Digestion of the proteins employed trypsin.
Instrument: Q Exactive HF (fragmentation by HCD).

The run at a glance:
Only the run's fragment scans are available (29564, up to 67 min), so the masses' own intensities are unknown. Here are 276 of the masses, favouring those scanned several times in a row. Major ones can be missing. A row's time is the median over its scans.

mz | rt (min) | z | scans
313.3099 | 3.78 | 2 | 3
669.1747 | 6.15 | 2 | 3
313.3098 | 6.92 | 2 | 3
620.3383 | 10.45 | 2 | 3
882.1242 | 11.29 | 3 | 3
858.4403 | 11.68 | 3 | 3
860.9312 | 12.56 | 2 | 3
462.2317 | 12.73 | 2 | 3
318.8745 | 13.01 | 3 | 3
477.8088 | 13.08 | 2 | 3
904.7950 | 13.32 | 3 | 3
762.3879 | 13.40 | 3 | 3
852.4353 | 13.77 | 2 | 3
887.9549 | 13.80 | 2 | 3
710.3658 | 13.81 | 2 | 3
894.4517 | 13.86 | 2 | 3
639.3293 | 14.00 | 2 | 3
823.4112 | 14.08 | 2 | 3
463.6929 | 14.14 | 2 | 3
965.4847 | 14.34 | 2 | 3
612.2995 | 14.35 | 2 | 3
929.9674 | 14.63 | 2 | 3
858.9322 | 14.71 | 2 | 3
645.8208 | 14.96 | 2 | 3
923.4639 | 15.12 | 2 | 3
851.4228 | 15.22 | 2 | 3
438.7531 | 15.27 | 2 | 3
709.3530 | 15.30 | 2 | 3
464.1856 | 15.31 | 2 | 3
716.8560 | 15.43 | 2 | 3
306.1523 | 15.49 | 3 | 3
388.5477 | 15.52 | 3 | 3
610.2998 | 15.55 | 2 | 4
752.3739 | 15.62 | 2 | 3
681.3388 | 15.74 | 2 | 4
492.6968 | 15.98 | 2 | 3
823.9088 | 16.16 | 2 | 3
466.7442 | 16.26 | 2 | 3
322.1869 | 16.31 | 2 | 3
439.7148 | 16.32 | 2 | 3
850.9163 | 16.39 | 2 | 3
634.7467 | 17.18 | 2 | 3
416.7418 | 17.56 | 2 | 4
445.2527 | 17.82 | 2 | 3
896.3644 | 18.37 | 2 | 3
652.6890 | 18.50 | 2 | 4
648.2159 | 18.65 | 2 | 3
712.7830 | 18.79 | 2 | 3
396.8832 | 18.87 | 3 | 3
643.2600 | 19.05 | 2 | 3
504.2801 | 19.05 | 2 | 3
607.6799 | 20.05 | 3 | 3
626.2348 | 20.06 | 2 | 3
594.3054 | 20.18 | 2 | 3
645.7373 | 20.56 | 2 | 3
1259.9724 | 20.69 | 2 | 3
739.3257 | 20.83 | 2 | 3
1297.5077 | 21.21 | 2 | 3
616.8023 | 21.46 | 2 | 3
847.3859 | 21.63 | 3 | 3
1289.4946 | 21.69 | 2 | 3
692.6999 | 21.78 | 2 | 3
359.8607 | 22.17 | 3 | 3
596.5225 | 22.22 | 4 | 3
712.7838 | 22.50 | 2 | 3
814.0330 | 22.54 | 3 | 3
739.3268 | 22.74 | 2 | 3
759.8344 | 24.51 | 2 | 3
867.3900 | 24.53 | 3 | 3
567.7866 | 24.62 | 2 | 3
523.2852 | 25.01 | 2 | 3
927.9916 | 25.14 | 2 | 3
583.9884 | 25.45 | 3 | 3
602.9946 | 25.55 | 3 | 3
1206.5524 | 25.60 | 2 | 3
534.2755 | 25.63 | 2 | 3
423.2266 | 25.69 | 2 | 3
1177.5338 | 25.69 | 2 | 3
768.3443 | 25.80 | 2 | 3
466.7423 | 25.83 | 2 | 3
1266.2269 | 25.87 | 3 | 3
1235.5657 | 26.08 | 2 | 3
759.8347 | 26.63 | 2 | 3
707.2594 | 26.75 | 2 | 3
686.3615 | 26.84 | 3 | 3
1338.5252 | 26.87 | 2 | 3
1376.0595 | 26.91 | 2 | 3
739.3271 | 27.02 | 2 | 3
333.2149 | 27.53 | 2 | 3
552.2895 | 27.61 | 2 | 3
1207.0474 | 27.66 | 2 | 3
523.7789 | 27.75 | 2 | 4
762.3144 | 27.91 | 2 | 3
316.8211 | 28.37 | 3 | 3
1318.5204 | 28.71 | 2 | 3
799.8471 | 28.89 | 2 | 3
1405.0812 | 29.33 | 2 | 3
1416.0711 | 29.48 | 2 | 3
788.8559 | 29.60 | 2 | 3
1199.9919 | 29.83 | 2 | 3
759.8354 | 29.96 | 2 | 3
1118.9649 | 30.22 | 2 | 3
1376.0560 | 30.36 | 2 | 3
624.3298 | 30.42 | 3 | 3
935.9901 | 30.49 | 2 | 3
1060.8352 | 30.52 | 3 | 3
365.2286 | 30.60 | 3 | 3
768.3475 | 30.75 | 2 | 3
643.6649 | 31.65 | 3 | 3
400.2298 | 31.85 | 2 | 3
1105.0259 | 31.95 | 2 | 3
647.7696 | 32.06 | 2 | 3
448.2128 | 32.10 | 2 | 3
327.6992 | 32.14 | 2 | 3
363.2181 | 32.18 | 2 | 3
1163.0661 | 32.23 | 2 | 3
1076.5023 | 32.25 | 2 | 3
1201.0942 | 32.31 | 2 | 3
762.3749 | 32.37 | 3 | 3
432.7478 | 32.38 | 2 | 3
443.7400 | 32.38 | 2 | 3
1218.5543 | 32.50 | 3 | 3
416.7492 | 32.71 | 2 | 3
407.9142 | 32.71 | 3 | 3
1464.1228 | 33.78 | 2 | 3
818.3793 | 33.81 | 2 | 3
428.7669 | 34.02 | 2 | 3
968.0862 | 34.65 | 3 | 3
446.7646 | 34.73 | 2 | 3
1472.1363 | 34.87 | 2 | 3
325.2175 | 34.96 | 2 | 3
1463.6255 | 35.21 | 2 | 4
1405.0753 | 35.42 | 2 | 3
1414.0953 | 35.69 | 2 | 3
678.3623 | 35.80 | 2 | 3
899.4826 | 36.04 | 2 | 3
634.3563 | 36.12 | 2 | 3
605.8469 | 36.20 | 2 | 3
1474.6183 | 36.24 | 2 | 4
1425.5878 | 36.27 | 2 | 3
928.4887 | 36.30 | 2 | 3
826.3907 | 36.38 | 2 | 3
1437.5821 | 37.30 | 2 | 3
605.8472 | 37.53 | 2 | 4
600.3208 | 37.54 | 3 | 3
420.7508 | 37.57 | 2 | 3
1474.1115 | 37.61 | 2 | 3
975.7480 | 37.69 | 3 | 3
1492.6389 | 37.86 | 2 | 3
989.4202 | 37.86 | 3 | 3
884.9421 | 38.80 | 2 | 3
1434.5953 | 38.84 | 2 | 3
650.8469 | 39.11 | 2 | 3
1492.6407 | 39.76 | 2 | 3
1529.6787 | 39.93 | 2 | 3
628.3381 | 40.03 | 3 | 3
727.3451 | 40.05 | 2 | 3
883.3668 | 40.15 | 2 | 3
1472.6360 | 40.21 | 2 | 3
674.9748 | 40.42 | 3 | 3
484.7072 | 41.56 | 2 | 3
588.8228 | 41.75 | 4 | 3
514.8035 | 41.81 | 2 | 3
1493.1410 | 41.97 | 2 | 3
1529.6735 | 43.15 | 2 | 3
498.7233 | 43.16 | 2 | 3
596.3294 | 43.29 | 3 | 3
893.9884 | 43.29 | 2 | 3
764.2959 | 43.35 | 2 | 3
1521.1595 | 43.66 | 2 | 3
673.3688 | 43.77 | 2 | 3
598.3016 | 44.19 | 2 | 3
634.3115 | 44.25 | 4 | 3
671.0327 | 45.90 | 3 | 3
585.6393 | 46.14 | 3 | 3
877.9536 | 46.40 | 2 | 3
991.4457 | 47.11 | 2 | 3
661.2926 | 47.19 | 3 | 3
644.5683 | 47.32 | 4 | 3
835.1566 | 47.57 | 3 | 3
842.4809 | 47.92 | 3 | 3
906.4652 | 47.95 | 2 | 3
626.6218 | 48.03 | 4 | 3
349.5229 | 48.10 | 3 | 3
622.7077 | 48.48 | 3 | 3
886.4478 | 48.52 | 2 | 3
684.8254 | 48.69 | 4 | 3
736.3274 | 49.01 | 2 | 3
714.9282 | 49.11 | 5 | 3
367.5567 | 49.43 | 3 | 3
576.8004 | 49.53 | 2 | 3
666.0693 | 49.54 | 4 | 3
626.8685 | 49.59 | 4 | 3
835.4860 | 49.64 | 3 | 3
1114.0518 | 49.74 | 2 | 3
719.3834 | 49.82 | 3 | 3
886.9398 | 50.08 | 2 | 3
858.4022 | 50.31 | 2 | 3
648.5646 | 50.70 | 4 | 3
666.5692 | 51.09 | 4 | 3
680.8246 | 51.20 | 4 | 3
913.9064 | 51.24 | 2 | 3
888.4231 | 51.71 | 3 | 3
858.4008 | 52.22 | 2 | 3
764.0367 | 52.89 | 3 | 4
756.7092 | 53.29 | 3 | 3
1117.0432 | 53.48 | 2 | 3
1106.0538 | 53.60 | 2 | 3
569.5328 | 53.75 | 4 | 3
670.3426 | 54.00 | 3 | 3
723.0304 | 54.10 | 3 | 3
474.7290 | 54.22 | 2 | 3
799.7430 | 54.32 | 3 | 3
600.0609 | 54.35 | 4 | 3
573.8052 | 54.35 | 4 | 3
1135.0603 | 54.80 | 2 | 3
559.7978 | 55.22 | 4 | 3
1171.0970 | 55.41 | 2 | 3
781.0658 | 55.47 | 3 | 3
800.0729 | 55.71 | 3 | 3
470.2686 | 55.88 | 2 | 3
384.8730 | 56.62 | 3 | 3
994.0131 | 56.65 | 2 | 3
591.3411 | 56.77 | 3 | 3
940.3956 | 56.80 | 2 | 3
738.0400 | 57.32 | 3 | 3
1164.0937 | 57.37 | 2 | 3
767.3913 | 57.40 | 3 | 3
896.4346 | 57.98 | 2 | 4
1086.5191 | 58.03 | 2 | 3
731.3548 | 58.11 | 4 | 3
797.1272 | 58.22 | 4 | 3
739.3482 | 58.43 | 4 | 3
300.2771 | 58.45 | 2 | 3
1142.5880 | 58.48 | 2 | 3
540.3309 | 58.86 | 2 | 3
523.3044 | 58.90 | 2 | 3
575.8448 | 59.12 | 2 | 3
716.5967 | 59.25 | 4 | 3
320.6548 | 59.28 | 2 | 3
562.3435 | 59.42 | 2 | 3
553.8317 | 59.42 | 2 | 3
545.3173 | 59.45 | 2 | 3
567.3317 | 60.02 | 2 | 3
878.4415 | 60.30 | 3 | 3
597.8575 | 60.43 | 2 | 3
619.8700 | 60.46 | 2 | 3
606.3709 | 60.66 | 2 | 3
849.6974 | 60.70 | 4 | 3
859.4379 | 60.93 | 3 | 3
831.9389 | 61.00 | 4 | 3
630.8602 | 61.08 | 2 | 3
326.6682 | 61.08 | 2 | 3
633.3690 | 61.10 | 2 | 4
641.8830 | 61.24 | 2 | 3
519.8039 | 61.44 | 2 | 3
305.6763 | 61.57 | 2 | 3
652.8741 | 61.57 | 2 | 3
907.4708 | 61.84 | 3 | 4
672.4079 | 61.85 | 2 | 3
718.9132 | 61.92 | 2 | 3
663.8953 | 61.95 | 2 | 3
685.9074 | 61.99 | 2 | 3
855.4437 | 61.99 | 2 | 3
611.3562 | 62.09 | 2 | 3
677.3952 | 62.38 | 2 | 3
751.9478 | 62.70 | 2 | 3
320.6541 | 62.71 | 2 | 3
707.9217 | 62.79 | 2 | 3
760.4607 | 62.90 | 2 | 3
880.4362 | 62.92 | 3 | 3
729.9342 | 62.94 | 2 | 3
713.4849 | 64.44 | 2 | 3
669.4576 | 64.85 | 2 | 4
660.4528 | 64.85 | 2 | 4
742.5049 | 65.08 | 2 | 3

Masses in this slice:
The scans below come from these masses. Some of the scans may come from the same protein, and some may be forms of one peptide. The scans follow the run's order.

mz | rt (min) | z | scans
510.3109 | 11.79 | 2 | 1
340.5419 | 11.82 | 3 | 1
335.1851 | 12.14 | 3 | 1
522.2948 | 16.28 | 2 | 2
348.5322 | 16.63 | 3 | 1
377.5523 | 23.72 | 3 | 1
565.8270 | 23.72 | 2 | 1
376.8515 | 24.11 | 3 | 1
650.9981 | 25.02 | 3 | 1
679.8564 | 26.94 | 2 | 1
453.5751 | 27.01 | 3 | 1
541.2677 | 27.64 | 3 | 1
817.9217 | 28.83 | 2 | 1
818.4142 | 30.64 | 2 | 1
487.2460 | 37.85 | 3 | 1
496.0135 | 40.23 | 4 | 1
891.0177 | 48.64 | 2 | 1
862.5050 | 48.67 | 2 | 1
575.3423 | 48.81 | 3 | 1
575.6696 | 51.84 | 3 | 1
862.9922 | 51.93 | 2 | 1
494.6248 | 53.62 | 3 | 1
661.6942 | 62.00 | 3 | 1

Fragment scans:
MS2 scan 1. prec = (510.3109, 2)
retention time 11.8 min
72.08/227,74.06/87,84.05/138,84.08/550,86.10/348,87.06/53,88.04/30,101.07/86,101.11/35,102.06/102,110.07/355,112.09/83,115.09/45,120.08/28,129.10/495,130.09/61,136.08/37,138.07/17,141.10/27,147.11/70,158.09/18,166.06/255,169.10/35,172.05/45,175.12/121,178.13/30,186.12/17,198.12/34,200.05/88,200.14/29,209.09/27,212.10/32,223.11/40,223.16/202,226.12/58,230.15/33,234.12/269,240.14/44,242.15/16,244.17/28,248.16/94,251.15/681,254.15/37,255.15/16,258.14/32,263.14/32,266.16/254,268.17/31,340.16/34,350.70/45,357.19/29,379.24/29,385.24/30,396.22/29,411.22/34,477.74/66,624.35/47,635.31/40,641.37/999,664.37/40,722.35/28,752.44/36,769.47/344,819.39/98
Best candidate: IHKPAVQAR
Certainty: favoured
Close rivals: n/a
Fragment assignments: 175.12 = y1, 641.37 = y6, 769.47 = y7, 385.24 = y7^2, 251.15 = b2, 379.24 = b3, 158.09 = y1-NH3, 357.19 = y3-NH3, 624.35 = y6-NH3, 752.44 = y7-NH3, 223.16 = a2, 141.10 = PA-CO internal, 169.10 = PA internal, 266.16 = HK internal, 268.17 = PAV internal, 396.22 = PAVQ internal, 72.08 = V immonium, 84.05 = Q-NH3 immonium, 84.08 = K-NH3 immonium, 86.10 = L/I immonium, 101.07 = Q immonium, 101.11 = K immonium, 110.07 = H immonium, 112.09 = R-NH3 immonium

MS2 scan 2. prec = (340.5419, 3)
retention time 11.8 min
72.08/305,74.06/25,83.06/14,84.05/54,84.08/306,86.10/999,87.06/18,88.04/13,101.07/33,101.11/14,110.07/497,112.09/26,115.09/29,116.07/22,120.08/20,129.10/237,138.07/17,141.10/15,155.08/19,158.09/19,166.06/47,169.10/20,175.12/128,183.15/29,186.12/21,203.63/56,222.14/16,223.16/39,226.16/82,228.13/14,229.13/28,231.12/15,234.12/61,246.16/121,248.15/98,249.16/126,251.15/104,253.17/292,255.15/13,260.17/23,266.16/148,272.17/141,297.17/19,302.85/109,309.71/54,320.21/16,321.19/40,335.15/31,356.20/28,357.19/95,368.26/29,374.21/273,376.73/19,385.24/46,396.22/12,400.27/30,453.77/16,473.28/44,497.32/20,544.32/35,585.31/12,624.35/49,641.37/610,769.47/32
Best candidate: IHKPAVQAR
Certainty: secure
Close rivals: n/a
Fragment assignments: 175.12 = y1, 246.16 = y2, 374.21 = y3, 473.28 = y4, 544.32 = y5, 641.37 = y6, 321.19 = y6^2, 769.47 = y7, 385.24 = y7^2, 453.77 = y8^2, 302.85 = y8^3, 251.15 = b2, 158.09 = y1-NH3, 229.13 = y2-NH3, 356.20 = y3-H2O, 357.19 = y3-NH3, 624.35 = y6-NH3, 376.73 = y7-NH3^2, 223.16 = a2, 141.10 = PA-CO internal, 169.10 = PA internal, 226.16 = KP internal, 228.13 = VQ internal, 266.16 = HK internal, 396.22 = PAVQ internal, 72.08 = V immonium, 84.05 = Q-NH3 immonium, 84.08 = K-NH3 immonium, 86.10 = L/I immonium, 101.07 = Q immonium, 101.11 = K immonium, 110.07 = H immonium, 112.09 = R-NH3 immonium

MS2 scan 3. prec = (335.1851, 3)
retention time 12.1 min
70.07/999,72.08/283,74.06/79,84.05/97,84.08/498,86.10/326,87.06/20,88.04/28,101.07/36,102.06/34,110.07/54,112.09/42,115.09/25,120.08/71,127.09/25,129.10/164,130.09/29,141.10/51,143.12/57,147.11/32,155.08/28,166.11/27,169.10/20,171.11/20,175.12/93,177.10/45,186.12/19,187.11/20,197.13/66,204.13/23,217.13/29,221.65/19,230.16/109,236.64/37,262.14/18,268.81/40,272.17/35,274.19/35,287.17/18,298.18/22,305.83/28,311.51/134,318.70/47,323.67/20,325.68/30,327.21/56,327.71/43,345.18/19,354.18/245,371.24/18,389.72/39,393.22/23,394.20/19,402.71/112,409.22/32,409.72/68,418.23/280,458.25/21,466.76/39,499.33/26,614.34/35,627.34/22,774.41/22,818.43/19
Best candidate: APGFGDRRK
Certainty: secure
Close rivals: n/a
Fragment assignments: 147.11 = y1, 74.06 = y1^2, 230.16 = y3^2, 389.72 = y6^2, 418.23 = y7^2, 466.76 = y8^2, 311.51 = y8^3, 169.10 = b2, 129.10 = y1-H2O, 130.09 = y1-NH3, 221.65 = y3-NH3^2, 614.34 = y5-NH3, 818.43 = y7-NH3, 409.22 = y7-H2O^2, 409.72 = y7-NH3^2, 458.25 = y8-NH3^2, 141.10 = a2, 70.07 = P immonium, 84.08 = K-NH3 immonium, 88.04 = D immonium, 112.09 = R-NH3 immonium, 120.08 = F immonium

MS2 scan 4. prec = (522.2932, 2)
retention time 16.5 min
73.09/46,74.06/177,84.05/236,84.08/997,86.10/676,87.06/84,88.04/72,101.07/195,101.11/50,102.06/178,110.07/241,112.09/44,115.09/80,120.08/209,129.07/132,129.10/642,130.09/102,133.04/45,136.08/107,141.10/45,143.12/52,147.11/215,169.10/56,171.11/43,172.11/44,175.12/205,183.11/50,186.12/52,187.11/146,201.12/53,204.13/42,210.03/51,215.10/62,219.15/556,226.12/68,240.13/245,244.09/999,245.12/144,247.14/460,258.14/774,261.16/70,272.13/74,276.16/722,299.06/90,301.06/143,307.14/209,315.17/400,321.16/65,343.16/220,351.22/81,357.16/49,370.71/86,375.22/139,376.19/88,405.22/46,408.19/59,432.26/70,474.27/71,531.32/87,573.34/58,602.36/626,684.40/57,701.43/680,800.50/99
Best candidate: AGDVVAVREK
Certainty: secure
Close rivals: n/a
Fragment assignments: 147.11 = y1, 276.16 = y2, 432.26 = y3, 531.32 = y4, 602.36 = y5, 701.43 = y6, 351.22 = y6^2, 800.50 = y7, 129.07 = b2, 244.09 = b3, 343.16 = b4, 129.10 = y1-H2O, 130.09 = y1-NH3, 258.14 = y2-H2O, 684.40 = y6-NH3, 101.07 = a2, 315.17 = a4, 272.13 = GDV internal, 84.05 = E-H2O immonium, 84.08 = K-NH3 immonium, 88.04 = D immonium, 101.11 = K immonium, 102.06 = E immonium, 112.09 = R-NH3 immonium

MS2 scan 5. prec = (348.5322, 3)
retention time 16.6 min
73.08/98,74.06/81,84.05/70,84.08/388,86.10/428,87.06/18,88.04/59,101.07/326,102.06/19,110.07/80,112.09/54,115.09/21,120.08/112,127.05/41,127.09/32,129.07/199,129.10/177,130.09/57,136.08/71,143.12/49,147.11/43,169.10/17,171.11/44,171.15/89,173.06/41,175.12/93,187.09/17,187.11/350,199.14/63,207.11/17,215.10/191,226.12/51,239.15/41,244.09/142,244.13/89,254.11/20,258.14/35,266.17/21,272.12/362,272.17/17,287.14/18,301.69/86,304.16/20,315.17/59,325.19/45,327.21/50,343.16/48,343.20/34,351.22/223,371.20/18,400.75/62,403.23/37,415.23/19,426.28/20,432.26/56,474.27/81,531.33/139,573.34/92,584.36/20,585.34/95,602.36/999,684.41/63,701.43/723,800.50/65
The same neutral mass as scan 4, at another charge and at about the same time. The peaks in common include that scan's b4, y1, y3, y4, y5, y6, y6^2 and y7.
Best candidate: AGDVVAVREK
Certainty: secure
Close rivals: n/a
Fragment assignments: 147.11 = y1, 74.06 = y1^2, 432.26 = y3, 531.33 = y4, 266.17 = y4^2, 602.36 = y5, 301.69 = y5^2, 701.43 = y6, 351.22 = y6^2, 800.50 = y7, 400.75 = y7^2, 129.07 = b2, 244.09 = b3, 343.16 = b4, 129.10 = y1-H2O, 130.09 = y1-NH3, 258.14 = y2-H2O, 415.23 = y3-NH3, 584.36 = y5-H2O, 585.34 = y5-NH3, 684.41 = y6-NH3, 101.07 = a2, 315.17 = a4, 143.12 = VA-CO internal, 171.11 = VA internal, 171.15 = VV-CO internal, 173.06 = GD internal, 187.11 = DV-CO internal, 199.14 = VV internal, 215.10 = DV internal, 272.12 = GDV internal, 327.21 = AVR internal, 371.20 = GDVV internal, 84.05 = E-H2O immonium, 84.08 = K-NH3 immonium, 88.04 = D immonium, 102.06 = E immonium, 112.09 = R-NH3 immonium

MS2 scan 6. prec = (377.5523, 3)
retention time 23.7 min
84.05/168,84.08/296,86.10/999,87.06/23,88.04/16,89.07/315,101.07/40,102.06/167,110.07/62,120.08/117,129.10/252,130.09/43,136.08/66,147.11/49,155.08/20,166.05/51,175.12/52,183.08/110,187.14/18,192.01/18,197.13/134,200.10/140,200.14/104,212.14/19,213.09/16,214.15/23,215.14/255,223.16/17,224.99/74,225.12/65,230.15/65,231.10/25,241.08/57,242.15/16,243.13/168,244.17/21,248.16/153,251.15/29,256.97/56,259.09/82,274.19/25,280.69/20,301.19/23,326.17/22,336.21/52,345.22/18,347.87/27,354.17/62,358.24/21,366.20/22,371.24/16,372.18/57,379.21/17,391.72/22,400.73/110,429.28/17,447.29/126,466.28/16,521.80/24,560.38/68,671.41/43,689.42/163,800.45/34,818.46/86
Best candidate: AQLEEIAKTK
Certainty: secure
Close rivals: n/a
Fragment assignments: 147.11 = y1, 248.16 = y2, 447.29 = y4, 560.38 = y5, 280.69 = y5^2, 689.42 = y6, 818.46 = y7, 466.28 = y8^2, 200.10 = b2, 129.10 = y1-H2O, 130.09 = y1-NH3, 230.15 = y2-H2O, 358.24 = y3-H2O, 429.28 = y4-H2O, 671.41 = y6-H2O, 336.21 = y6-H2O^2, 800.45 = y7-H2O, 400.73 = y7-H2O^2, 521.80 = y9-NH3^2, 183.08 = b2-NH3, 200.14 = AK internal, 214.15 = QL-CO internal, 215.14 = LE-CO internal, 225.12 = LE-H2O internal, 231.10 = EE-CO internal, 241.08 = EE-H2O internal, 242.15 = QL internal, 243.13 = LE internal, 259.09 = EE internal, 301.19 = AKT internal, 354.17 = LEE-H2O internal, 372.18 = LEE internal, 84.05 = E-H2O immonium, 84.08 = K-NH3 immonium, 86.10 = L/I immonium, 101.07 = Q immonium, 102.06 = E immonium

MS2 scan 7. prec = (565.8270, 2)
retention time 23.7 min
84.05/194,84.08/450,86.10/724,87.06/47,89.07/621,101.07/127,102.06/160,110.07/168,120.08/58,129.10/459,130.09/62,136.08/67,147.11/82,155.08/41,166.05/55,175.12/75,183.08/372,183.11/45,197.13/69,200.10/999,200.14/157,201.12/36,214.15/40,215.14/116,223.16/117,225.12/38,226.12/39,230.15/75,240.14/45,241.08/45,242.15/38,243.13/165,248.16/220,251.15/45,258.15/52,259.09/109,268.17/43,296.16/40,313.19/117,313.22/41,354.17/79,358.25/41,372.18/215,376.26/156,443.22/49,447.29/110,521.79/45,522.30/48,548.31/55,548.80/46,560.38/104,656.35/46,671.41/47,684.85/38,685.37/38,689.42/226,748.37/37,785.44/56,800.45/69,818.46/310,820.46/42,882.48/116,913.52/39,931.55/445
Same neutral mass as scan 6, in a different charge state and at about the same time. The peaks in common include that scan's b2, y1, y2, y4, y5, y6 and y7.
Best candidate: AQLEEIAKTK
Certainty: secure
Close rivals: n/a
Fragment assignments: 147.11 = y1, 248.16 = y2, 376.26 = y3, 447.29 = y4, 560.38 = y5, 689.42 = y6, 818.46 = y7, 931.55 = y8, 200.10 = b2, 313.19 = b3, 129.10 = y1-H2O, 130.09 = y1-NH3, 230.15 = y2-H2O, 358.25 = y3-H2O, 671.41 = y6-H2O, 800.45 = y7-H2O, 521.79 = y9-NH3^2, 183.08 = b2-NH3, 296.16 = b3-NH3, 200.14 = AK internal, 214.15 = QL-CO internal, 215.14 = LE-CO internal, 225.12 = LE-H2O internal, 241.08 = EE-H2O internal, 242.15 = QL internal, 243.13 = LE internal, 259.09 = EE internal, 313.22 = IAK internal, 354.17 = LEE-H2O internal, 372.18 = LEE internal, 84.05 = E-H2O immonium, 84.08 = K-NH3 immonium, 86.10 = L/I immonium, 101.07 = Q immonium, 102.06 = E immonium, 522.30 = y9-NH3^2 13C

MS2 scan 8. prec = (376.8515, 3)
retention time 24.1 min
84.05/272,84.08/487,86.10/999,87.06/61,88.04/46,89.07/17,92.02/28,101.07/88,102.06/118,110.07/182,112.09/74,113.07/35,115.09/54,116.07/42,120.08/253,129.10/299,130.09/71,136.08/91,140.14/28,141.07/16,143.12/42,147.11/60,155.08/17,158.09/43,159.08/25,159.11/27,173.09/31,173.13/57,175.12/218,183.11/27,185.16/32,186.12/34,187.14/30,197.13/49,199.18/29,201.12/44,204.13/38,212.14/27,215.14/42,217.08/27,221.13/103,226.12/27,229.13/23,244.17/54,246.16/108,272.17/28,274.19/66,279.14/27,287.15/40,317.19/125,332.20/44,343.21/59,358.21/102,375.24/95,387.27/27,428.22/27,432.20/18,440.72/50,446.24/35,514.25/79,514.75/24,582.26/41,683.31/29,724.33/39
Best candidate: TFRYDEAAR
Certainty: secure
Close rivals: n/a
Fragment assignments: 175.12 = y1, 246.16 = y2, 317.19 = y3, 446.24 = y4, 724.33 = y6, 440.72 = y7^2, 514.25 = y8^2, 683.31 = b5, 158.09 = y1-NH3, 229.13 = y2-NH3, 428.22 = y4-H2O, 432.20 = y7-NH3^2, 221.13 = a2, 582.26 = FRYD internal, 84.05 = E-H2O immonium, 88.04 = D immonium, 102.06 = E immonium, 112.09 = R-NH3 immonium, 120.08 = F immonium, 136.08 = Y immonium

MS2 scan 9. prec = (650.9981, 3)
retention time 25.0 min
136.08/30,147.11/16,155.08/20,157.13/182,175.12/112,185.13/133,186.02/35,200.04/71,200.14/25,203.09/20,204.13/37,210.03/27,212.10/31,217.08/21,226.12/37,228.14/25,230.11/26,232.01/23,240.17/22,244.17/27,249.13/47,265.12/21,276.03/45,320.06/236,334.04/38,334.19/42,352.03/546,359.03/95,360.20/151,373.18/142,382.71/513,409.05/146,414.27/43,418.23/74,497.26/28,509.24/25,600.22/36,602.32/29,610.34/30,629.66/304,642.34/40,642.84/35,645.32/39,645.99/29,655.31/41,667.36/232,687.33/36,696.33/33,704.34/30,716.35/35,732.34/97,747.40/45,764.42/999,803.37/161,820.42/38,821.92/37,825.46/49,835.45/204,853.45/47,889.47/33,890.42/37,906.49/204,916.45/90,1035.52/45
Best candidate: AIESKC[Carbamidomethyl]NIEAAPGIHGQR
Certainty: secure
Close rivals: n/a
Fragment assignments: 175.12 = y1, 360.20 = y3, 497.26 = y4, 249.13 = y4^2, 610.34 = y5, 667.36 = y6, 334.19 = y6^2, 764.42 = y7, 382.71 = y7^2, 835.45 = y8, 418.23 = y8^2, 906.49 = y9, 1035.52 = y10, 185.13 = b2, 803.37 = b7, 916.45 = b8, 747.40 = y7-NH3, 889.47 = y9-NH3, 157.13 = a2, 645.32 = precursor-NH3^3, 155.08 = PG internal, 200.14 = NI-CO internal, 217.08 = ES internal, 226.12 = APG internal, 228.14 = NI internal

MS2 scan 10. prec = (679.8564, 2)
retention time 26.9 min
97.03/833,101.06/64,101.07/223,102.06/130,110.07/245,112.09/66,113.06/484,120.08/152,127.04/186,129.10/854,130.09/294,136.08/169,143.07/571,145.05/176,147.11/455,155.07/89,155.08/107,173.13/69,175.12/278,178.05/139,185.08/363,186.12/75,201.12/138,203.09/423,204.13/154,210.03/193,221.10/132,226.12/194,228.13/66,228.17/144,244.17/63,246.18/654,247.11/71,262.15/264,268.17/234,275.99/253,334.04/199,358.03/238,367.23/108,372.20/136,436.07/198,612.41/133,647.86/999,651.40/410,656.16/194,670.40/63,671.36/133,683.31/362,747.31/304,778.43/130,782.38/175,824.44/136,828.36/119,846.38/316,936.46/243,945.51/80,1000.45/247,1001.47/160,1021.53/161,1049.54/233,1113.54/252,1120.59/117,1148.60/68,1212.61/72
Best candidate: EAAM[Oxidation]RGDVPGLVK
Certainty: probable
Close rivals: n/a
Fragment assignments: 147.11 = y1, 246.18 = y2, 612.41 = y6, 747.31 = b7, 846.38 = b8, 1000.45 = b10, 1113.54 = b11, 1212.61 = b12, 129.10 = y1-H2O, 130.09 = y1-NH3, 228.17 = y2-H2O, 683.31 = b7-CH4SO, 782.38 = b8-CH4SO, 828.36 = b8-H2O, 936.46 = b10-CH4SO, 1049.54 = b11-CH4SO, 1148.60 = b12-CH4SO, 102.06 = a1, 647.86 = precursor-CH4SO^2, 112.09 = R-NH3 immonium

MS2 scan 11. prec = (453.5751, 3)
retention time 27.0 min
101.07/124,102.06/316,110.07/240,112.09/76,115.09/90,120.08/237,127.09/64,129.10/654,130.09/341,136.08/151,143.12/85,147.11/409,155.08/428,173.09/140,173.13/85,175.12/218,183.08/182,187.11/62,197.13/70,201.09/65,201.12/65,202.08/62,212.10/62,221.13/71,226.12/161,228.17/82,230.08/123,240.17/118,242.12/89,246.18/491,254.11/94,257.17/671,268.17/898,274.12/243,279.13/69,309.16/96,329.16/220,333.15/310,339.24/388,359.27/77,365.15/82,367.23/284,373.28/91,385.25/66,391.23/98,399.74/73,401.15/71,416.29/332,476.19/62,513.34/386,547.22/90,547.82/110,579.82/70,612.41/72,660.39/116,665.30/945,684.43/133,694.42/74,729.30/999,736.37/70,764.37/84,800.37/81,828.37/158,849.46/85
Same neutral mass as scan 10, at another charge and at about the same time. Recurring here: that scan's y1, y2 and y6.
Best candidate: EAAM[Oxidation]RGDVPGLVK
Certainty: secure
Close rivals: n/a
Fragment assignments: 147.11 = y1, 246.18 = y2, 359.27 = y3, 416.29 = y4, 513.34 = y5, 257.17 = y5^2, 612.41 = y6, 579.82 = y11^2, 201.09 = b2, 129.10 = y1-H2O, 130.09 = y1-NH3, 228.17 = y2-H2O, 547.82 = y11-CH4SO^2, 183.08 = b2-H2O, 254.11 = b3-H2O, 401.15 = b4-H2O, 729.30 = b7-H2O, 365.15 = b7-H2O^2, 828.37 = b8-H2O, 102.06 = a1, 173.09 = a2, 268.17 = PGL internal, 329.16 = RGD internal, 367.23 = VPGL internal, 476.19 = M[Oxidation]RGD internal, 112.09 = R-NH3 immonium

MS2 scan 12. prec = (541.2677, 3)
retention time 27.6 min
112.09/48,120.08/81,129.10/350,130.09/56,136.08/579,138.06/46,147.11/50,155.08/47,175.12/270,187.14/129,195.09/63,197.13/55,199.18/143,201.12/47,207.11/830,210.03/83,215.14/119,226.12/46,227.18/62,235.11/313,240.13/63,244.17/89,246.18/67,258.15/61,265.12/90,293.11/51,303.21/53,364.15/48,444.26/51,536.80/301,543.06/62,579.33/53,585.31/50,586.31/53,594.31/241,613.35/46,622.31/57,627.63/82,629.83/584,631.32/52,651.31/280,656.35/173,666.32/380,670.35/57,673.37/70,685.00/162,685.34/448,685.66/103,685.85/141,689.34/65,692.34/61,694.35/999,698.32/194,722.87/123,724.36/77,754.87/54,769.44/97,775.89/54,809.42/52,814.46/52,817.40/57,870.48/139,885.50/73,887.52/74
Best candidate: AYEADGQTLAAARER
Certainty: secure
Close rivals: n/a
Fragment assignments: 175.12 = y1, 673.37 = y6, 444.26 = y8^2, 536.80 = y10^2, 594.31 = y11^2, 629.83 = y12^2, 694.35 = y13^2, 235.11 = b2, 364.15 = b3, 585.31 = y5-NH3, 656.35 = y6-NH3, 769.44 = y7-NH3, 870.48 = y8-NH3, 685.34 = y13-H2O^2, 651.31 = b13-NH3^2, 207.11 = a2, 187.14 = TL-CO internal, 197.13 = TL-H2O internal, 215.14 = TL internal, 265.12 = YE-CO internal, 293.11 = YE internal, 112.09 = R-NH3 immonium, 136.08 = Y immonium

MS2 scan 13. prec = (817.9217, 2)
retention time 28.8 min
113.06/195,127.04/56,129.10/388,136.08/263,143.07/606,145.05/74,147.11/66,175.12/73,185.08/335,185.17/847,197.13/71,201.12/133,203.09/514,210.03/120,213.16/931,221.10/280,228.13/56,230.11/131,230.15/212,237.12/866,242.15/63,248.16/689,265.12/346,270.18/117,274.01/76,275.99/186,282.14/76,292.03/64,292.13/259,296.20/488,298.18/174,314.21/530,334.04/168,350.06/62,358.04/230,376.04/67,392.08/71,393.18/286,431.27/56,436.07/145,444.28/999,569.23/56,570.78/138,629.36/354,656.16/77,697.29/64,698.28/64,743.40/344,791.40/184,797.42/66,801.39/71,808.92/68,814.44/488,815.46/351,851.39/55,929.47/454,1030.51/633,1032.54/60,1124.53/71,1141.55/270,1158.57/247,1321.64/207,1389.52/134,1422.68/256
Best candidate: LVTYQTDANGQPVTK
Certainty: secure
Close rivals: n/a
Fragment assignments: 147.11 = y1, 248.16 = y2, 444.28 = y4, 629.36 = y6, 743.40 = y7, 814.44 = y8, 929.47 = y9, 1030.51 = y10, 1158.57 = y11, 1321.64 = y12, 1422.68 = y13, 213.16 = b2, 314.21 = b3, 129.10 = y1-H2O, 230.15 = y2-H2O, 797.42 = y8-NH3, 1141.55 = y11-NH3, 570.78 = y11-H2O^2, 296.20 = b3-H2O, 185.17 = a2, 808.92 = precursor-H2O^2, 197.13 = PV internal, 201.12 = VT internal, 230.11 = QT internal, 237.12 = TY-CO internal, 265.12 = TY internal, 292.13 = YQ internal, 298.18 = PVT internal, 393.18 = TYQ internal, 136.08 = Y immonium

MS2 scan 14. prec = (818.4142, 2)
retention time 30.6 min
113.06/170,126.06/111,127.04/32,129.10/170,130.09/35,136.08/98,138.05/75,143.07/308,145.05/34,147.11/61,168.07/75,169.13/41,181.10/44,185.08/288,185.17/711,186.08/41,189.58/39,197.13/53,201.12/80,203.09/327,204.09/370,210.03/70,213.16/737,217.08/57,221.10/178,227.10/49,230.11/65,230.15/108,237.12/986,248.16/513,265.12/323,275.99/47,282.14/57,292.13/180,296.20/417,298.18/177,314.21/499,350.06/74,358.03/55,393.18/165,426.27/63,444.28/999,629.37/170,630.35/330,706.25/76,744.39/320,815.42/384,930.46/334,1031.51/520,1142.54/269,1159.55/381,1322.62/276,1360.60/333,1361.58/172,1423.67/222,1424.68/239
Compared with scan 13, the neutral mass is about 0.99 Da heavier. Recurring here: that scan's b2, b3, y1, y2, y4 and y6. Shifted by that mass: that scan's y7 to 744.39, y8 to 815.42, y9 to 930.46, y10 to 1031.51, y11 to 1159.55.
Best candidate: LVTYQTDAN[Deamidated]GQPVTK
Certainty: favoured
Close rivals: LVTYQTDANGQ[Deamidated]PVTK (outside chance)
Positional isomers that this scan does not fully resolve.
Fragment assignments (best match): 147.11 = y1, 248.16 = y2, 444.28 = y4, 629.37 = y6, 744.39 = y7, 815.42 = y8, 930.46 = y9, 1031.51 = y10, 1159.55 = y11, 1322.62 = y12, 1423.67 = y13, 213.16 = b2, 314.21 = b3, 129.10 = y1-H2O, 130.09 = y1-NH3, 230.15 = y2-H2O, 426.27 = y4-H2O, 1142.54 = y11-NH3, 296.20 = b3-H2O, 185.17 = a2, 169.13 = PV-CO internal, 197.13 = PV internal, 201.12 = VT internal, 217.08 = TD internal, 230.11 = QT internal, 237.12 = TY-CO internal, 265.12 = TY internal, 292.13 = YQ internal, 298.18 = PVT internal, 393.18 = TYQ internal, 136.08 = Y immonium, 1424.68 = y13 13C

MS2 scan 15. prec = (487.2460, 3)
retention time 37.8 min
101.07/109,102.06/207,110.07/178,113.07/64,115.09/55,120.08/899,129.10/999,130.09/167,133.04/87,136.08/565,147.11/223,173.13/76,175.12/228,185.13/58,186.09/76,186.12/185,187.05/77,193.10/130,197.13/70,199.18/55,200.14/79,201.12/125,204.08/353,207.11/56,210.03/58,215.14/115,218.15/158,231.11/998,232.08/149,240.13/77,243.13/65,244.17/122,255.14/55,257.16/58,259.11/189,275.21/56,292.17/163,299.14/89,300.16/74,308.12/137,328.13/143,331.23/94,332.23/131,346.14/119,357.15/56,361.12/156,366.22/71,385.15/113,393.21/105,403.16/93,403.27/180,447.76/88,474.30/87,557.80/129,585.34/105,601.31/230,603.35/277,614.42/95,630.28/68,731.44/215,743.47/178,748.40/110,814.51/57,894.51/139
Best candidate: [Gln->pyro-Glu]-QFSGYYKEAAGKK
Certainty: secure
Close rivals: n/a
Fragment assignments: 147.11 = y1, 275.21 = y2, 332.23 = y3, 403.27 = y4, 474.30 = y5, 603.35 = y6, 731.44 = y7, 366.22 = y7^2, 894.51 = y8, 447.76 = y8^2, 557.80 = y10^2, 601.31 = y11^2, 259.11 = b2, 346.14 = b3, 403.16 = b4, 129.10 = y1-H2O, 130.09 = y1-NH3, 585.34 = y6-H2O, 328.13 = b3-H2O, 385.15 = b4-H2O, 231.11 = a2, 186.12 = GK internal, 257.16 = AGK internal, 292.17 = YK internal, 308.12 = SGY internal, 101.07 = Q immonium, 102.06 = E immonium, 120.08 = F immonium, 136.08 = Y immonium

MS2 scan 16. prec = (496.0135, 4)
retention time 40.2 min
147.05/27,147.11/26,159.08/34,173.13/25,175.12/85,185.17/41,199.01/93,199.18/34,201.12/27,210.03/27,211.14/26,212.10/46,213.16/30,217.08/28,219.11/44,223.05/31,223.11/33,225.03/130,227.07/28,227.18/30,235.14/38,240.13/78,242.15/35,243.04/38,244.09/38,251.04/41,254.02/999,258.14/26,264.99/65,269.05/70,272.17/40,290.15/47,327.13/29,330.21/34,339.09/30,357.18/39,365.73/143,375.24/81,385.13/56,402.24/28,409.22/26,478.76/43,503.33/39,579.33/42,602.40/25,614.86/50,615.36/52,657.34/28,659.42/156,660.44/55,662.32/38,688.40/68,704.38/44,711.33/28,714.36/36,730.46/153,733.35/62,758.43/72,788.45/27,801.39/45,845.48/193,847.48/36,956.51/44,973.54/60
Best candidate: GTADEKFAALEDAGVKTVR with an M+3 precursor
Certainty: probable
Close rivals: n/a
Fragment assignments: 175.12 = y1, 375.24 = y3, 503.33 = y4, 602.40 = y5, 659.42 = y6, 330.21 = y6^2, 730.46 = y7, 365.73 = y7^2, 845.48 = y8, 159.08 = b2, 956.51 = y9-H2O, 478.76 = y9-H2O^2, 212.10 = b3-H2O, 327.13 = b4-H2O, 244.09 = DAG internal, 290.15 = FAA internal

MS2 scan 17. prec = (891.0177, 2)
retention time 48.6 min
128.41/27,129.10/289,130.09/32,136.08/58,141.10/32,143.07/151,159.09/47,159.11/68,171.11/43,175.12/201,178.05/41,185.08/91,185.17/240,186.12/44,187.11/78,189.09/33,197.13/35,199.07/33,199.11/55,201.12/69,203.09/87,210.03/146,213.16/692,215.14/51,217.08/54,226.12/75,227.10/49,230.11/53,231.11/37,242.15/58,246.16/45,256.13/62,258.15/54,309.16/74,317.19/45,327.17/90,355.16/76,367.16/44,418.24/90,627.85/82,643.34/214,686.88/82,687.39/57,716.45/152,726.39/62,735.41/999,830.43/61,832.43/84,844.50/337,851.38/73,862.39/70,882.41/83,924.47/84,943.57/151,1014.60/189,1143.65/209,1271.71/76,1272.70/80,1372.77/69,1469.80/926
Best candidate: VLVPTQEAVQK[Carbamidomethyl]LTAAR
Certainty: favoured
Close rivals: n/a
Fragment assignments: 175.12 = y1, 246.16 = y2, 317.19 = y3, 418.24 = y4, 716.45 = y6, 844.50 = y7, 943.57 = y8, 1014.60 = y9, 1143.65 = y10, 1271.71 = y11, 1372.77 = y12, 686.88 = y12^2, 1469.80 = y13, 735.41 = y13^2, 213.16 = b2, 627.85 = y11-NH3^2, 185.17 = a2, 171.11 = AV internal, 197.13 = VP internal, 199.11 = PT internal, 215.14 = LT internal, 230.11 = TQ internal, 309.16 = PTQ-H2O internal, 327.17 = PTQ internal

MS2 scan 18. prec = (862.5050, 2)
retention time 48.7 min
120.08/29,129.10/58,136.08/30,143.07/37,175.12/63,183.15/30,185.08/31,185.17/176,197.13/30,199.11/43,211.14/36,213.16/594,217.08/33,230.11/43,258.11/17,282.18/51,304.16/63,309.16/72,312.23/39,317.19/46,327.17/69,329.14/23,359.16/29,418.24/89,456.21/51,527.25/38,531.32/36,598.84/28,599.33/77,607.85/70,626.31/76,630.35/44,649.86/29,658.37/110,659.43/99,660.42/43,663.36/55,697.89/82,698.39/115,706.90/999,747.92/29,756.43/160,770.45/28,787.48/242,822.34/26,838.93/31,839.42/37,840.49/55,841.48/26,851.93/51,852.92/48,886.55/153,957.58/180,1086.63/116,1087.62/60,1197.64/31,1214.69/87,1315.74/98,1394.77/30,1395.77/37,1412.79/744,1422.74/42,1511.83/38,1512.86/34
Best candidate: VLVPTQEAVQKLTAAR
Certainty: secure
Close rivals: n/a
Fragment assignments: 175.12 = y1, 317.19 = y3, 418.24 = y4, 531.32 = y5, 787.48 = y7, 886.55 = y8, 957.58 = y9, 1086.63 = y10, 1214.69 = y11, 607.85 = y11^2, 1315.74 = y12, 658.37 = y12^2, 1412.79 = y13, 706.90 = y13^2, 756.43 = y14^2, 213.16 = b2, 312.23 = b3, 770.45 = y7-NH3, 598.84 = y11-H2O^2, 599.33 = y11-NH3^2, 649.86 = y12-NH3^2, 1394.77 = y13-H2O, 1395.77 = y13-NH3, 697.89 = y13-H2O^2, 698.39 = y13-NH3^2, 747.92 = y14-NH3^2, 185.17 = a2, 197.13 = VP internal, 199.11 = PT internal, 230.11 = TQ internal, 258.11 = QE internal, 309.16 = PTQ-H2O internal, 327.17 = PTQ internal, 329.14 = QEA internal, 359.16 = TQE internal, 456.21 = PTQE internal, 527.25 = PTQEA internal, 626.31 = PTQEAV internal

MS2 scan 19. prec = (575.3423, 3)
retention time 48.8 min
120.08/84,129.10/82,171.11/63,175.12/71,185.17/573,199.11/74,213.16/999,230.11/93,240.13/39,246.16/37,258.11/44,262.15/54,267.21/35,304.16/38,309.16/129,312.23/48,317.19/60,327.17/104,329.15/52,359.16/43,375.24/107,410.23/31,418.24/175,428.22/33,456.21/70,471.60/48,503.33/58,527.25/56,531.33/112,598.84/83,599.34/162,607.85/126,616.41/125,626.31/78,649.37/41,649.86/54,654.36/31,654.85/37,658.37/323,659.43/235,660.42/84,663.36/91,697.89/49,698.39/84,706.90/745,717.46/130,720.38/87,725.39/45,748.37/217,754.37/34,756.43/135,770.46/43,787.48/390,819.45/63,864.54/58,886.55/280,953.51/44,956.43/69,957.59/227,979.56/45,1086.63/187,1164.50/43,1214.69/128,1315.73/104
Same neutral mass as scan 18, in a different charge state and at about the same time. The peaks in common include scan 18's y9, y10, y11, y11^2, y12, y12^2, y13^2 and y14^2.
Best candidate: VLVPTQEAVQKLTAAR
Certainty: secure
Close rivals: n/a
Fragment assignments: 175.12 = y1, 246.16 = y2, 317.19 = y3, 418.24 = y4, 531.33 = y5, 659.43 = y6, 787.48 = y7, 886.55 = y8, 957.59 = y9, 1086.63 = y10, 1214.69 = y11, 607.85 = y11^2, 1315.73 = y12, 658.37 = y12^2, 706.90 = y13^2, 471.60 = y13^3, 756.43 = y14^2, 213.16 = b2, 312.23 = b3, 770.46 = y7-NH3, 598.84 = y11-H2O^2, 599.34 = y11-NH3^2, 649.37 = y12-H2O^2, 649.86 = y12-NH3^2, 697.89 = y13-H2O^2, 698.39 = y13-NH3^2, 185.17 = a2, 171.11 = AV internal, 199.11 = PT internal, 230.11 = TQ internal, 258.11 = QE internal, 309.16 = PTQ-H2O internal, 327.17 = PTQ internal, 329.15 = QEA internal, 359.16 = TQE internal, 428.22 = QEAV internal, 456.21 = PTQE internal, 527.25 = PTQEA internal, 626.31 = PTQEAV internal

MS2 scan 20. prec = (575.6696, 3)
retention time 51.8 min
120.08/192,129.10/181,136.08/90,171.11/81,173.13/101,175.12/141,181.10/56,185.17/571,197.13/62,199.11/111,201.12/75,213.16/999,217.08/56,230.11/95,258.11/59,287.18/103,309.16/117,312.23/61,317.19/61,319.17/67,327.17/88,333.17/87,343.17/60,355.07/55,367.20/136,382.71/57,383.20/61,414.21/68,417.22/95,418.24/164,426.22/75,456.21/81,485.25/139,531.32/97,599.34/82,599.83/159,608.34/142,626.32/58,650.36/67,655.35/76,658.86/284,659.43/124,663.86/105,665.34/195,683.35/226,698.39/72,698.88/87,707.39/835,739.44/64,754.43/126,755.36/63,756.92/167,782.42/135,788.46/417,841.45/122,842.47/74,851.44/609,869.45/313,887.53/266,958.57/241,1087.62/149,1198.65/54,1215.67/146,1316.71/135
Compared with scan 19, the neutral mass is about 0.98 Da heavier. Recurring here: that scan's b2, b3, y1, y3, y4, y5 and y6. Moved by the same mass: that scan's y7 to 788.46, y8 to 887.53, y9 to 958.57, y10 to 1087.62, y11 to 1215.67.
Best candidate: VLVPTQEAVQ[Deamidated]KLTAAR
Certainty: secure
Close rivals: n/a
Fragment assignments: 175.12 = y1, 317.19 = y3, 418.24 = y4, 531.32 = y5, 659.43 = y6, 788.46 = y7, 887.53 = y8, 958.57 = y9, 1087.62 = y10, 1215.67 = y11, 608.34 = y11^2, 1316.71 = y12, 658.86 = y12^2, 707.39 = y13^2, 756.92 = y14^2, 213.16 = b2, 312.23 = b3, 1198.65 = y11-NH3, 599.34 = y11-H2O^2, 599.83 = y11-NH3^2, 698.39 = y13-H2O^2, 185.17 = a2, 171.11 = AV internal, 181.10 = PT-H2O internal, 197.13 = VP internal, 199.11 = PT internal, 230.11 = TQ internal, 258.11 = QE internal, 309.16 = PTQ-H2O internal, 327.17 = PTQ internal, 456.21 = PTQE internal, 626.32 = PTQEAV internal, 698.88 = y13-H2O^2 13C

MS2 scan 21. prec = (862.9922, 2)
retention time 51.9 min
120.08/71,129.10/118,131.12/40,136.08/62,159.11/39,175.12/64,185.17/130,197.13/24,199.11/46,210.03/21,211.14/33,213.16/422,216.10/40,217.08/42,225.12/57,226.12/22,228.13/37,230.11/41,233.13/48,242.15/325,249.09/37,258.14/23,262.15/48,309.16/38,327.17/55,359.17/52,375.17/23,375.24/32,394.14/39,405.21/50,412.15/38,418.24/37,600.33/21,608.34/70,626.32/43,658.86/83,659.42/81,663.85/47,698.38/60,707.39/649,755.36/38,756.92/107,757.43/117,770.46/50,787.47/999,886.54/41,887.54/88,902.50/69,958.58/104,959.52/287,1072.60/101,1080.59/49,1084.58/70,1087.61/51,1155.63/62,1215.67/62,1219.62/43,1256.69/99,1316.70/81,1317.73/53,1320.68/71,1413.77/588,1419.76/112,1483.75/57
Best candidate: VLVPTQEAVQ[Deamidated]KLTAAR
Certainty: uncertain
Close rivals: n/a
Fragment assignments: 175.12 = y1, 418.24 = y4, 659.42 = y6, 958.58 = y9, 1087.61 = y10, 1215.67 = y11, 608.34 = y11^2, 658.86 = y12^2, 1413.77 = y13, 707.39 = y13^2, 756.92 = y14^2, 213.16 = b2, 770.46 = y7-H2O, 698.38 = y13-H2O^2, 185.17 = a2, 197.13 = VP internal, 199.11 = PT internal, 230.11 = TQ internal, 258.14 = Q[Deamidated]K internal, 309.16 = PTQ-H2O internal, 327.17 = PTQ internal, 626.32 = PTQEAV internal, 757.43 = y14^2 13C

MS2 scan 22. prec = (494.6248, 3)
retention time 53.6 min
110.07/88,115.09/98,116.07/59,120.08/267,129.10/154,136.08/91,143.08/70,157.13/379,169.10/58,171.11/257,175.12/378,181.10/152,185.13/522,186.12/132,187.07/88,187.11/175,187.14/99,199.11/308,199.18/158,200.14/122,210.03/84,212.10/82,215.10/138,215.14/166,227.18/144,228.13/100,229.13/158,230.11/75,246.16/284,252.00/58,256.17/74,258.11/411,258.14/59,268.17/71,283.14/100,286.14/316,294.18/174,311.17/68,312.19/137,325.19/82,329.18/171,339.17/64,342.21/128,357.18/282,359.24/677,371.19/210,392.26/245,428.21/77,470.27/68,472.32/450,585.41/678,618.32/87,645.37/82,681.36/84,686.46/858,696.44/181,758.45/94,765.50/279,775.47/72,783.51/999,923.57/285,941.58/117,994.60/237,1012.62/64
Best candidate: LAADVAGTPTIILAR
Certainty: secure
Close rivals: n/a
Fragment assignments: 175.12 = y1, 246.16 = y2, 359.24 = y3, 472.32 = y4, 585.41 = y5, 686.46 = y6, 783.51 = y7, 392.26 = y7^2, 941.58 = y9, 1012.62 = y10, 185.13 = b2, 256.17 = b3, 371.19 = b4, 470.27 = b5, 229.13 = y2-NH3, 342.21 = y3-NH3, 765.50 = y7-H2O, 923.57 = y9-H2O, 994.60 = y10-H2O, 681.36 = b8-H2O, 157.13 = a2, 115.09 = AA-CO internal, 143.08 = AA internal, 171.11 = VA internal, 181.10 = TP-H2O internal, 187.07 = AD internal, 187.11 = DV-CO internal, 187.14 = TI-CO internal, 199.11 = TP internal, 199.18 = II-CO internal, 212.10 = AGT-H2O internal, 215.10 = DV internal, 215.14 = TI internal, 227.18 = II internal, 228.13 = VAG internal, 230.11 = AGT internal, 258.11 = AAD internal, 286.14 = ADV internal, 294.18 = PTI-H2O internal, 312.19 = PTI internal, 329.18 = VAGT internal, 357.18 = AADV internal

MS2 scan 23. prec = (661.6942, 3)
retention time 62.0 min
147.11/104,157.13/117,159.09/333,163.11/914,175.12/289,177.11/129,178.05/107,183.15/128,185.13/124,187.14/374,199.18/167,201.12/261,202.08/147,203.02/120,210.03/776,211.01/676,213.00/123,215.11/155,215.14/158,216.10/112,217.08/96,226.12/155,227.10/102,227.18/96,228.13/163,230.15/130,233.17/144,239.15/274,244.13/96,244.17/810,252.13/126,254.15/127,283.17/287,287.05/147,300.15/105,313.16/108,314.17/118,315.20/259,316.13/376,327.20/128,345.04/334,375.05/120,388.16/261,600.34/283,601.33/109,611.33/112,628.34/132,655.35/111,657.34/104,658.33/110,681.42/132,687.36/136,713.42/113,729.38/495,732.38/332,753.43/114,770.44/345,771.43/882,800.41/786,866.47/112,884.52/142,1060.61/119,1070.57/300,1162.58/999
Best candidate: AITKDQ[Deamidated]LIADLAEAVDAPK
Certainty: probable
Close rivals: n/a
Fragment assignments: 147.11 = y1, 244.17 = y2, 315.20 = y3, 600.34 = y6, 729.38 = y7, 800.41 = y8, 185.13 = b2, 658.33 = b6, 771.43 = b7, 884.52 = b8, 1070.57 = b10, 753.43 = b7-H2O, 157.13 = a2, 300.15 = IAD internal, 314.17 = LAE internal

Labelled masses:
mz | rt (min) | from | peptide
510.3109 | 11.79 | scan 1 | IHKPAVQAR (uncertain)
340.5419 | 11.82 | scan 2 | IHKPAVQAR
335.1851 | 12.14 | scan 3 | APGFGDRRK
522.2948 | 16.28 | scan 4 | AGDVVAVREK
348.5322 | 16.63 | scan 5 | AGDVVAVREK
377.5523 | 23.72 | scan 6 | AQLEEIAKTK
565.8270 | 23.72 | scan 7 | AQLEEIAKTK
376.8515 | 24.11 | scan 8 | TFRYDEAAR
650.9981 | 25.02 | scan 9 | AIESKC[Carbamidomethyl]NIEAAPGIHGQR
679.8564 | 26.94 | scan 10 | EAAM[Oxidation]RGDVPGLVK
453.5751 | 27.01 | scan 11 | EAAM[Oxidation]RGDVPGLVK
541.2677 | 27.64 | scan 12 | AYEADGQTLAAARER
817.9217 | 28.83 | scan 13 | LVTYQTDANGQPVTK
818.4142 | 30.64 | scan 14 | LVTYQTDAN[Deamidated]GQPVTK (site uncertain)
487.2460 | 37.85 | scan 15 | [Gln->pyro-Glu]-QFSGYYKEAAGKK
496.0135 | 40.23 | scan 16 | GTADEKFAALEDAGVKTVR with an M+3 precursor
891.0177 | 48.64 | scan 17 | VLVPTQEAVQK[Carbamidomethyl]LTAAR (uncertain)
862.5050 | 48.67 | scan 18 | VLVPTQEAVQKLTAAR
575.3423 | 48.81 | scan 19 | VLVPTQEAVQKLTAAR
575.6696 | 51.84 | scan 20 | VLVPTQEAVQ[Deamidated]KLTAAR
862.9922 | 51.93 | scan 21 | VLVPTQEAVQ[Deamidated]KLTAAR (only a guess)
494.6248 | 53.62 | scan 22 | LAADVAGTPTIILAR
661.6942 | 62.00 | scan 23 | AITKDQ[Deamidated]LIADLAEAVDAPK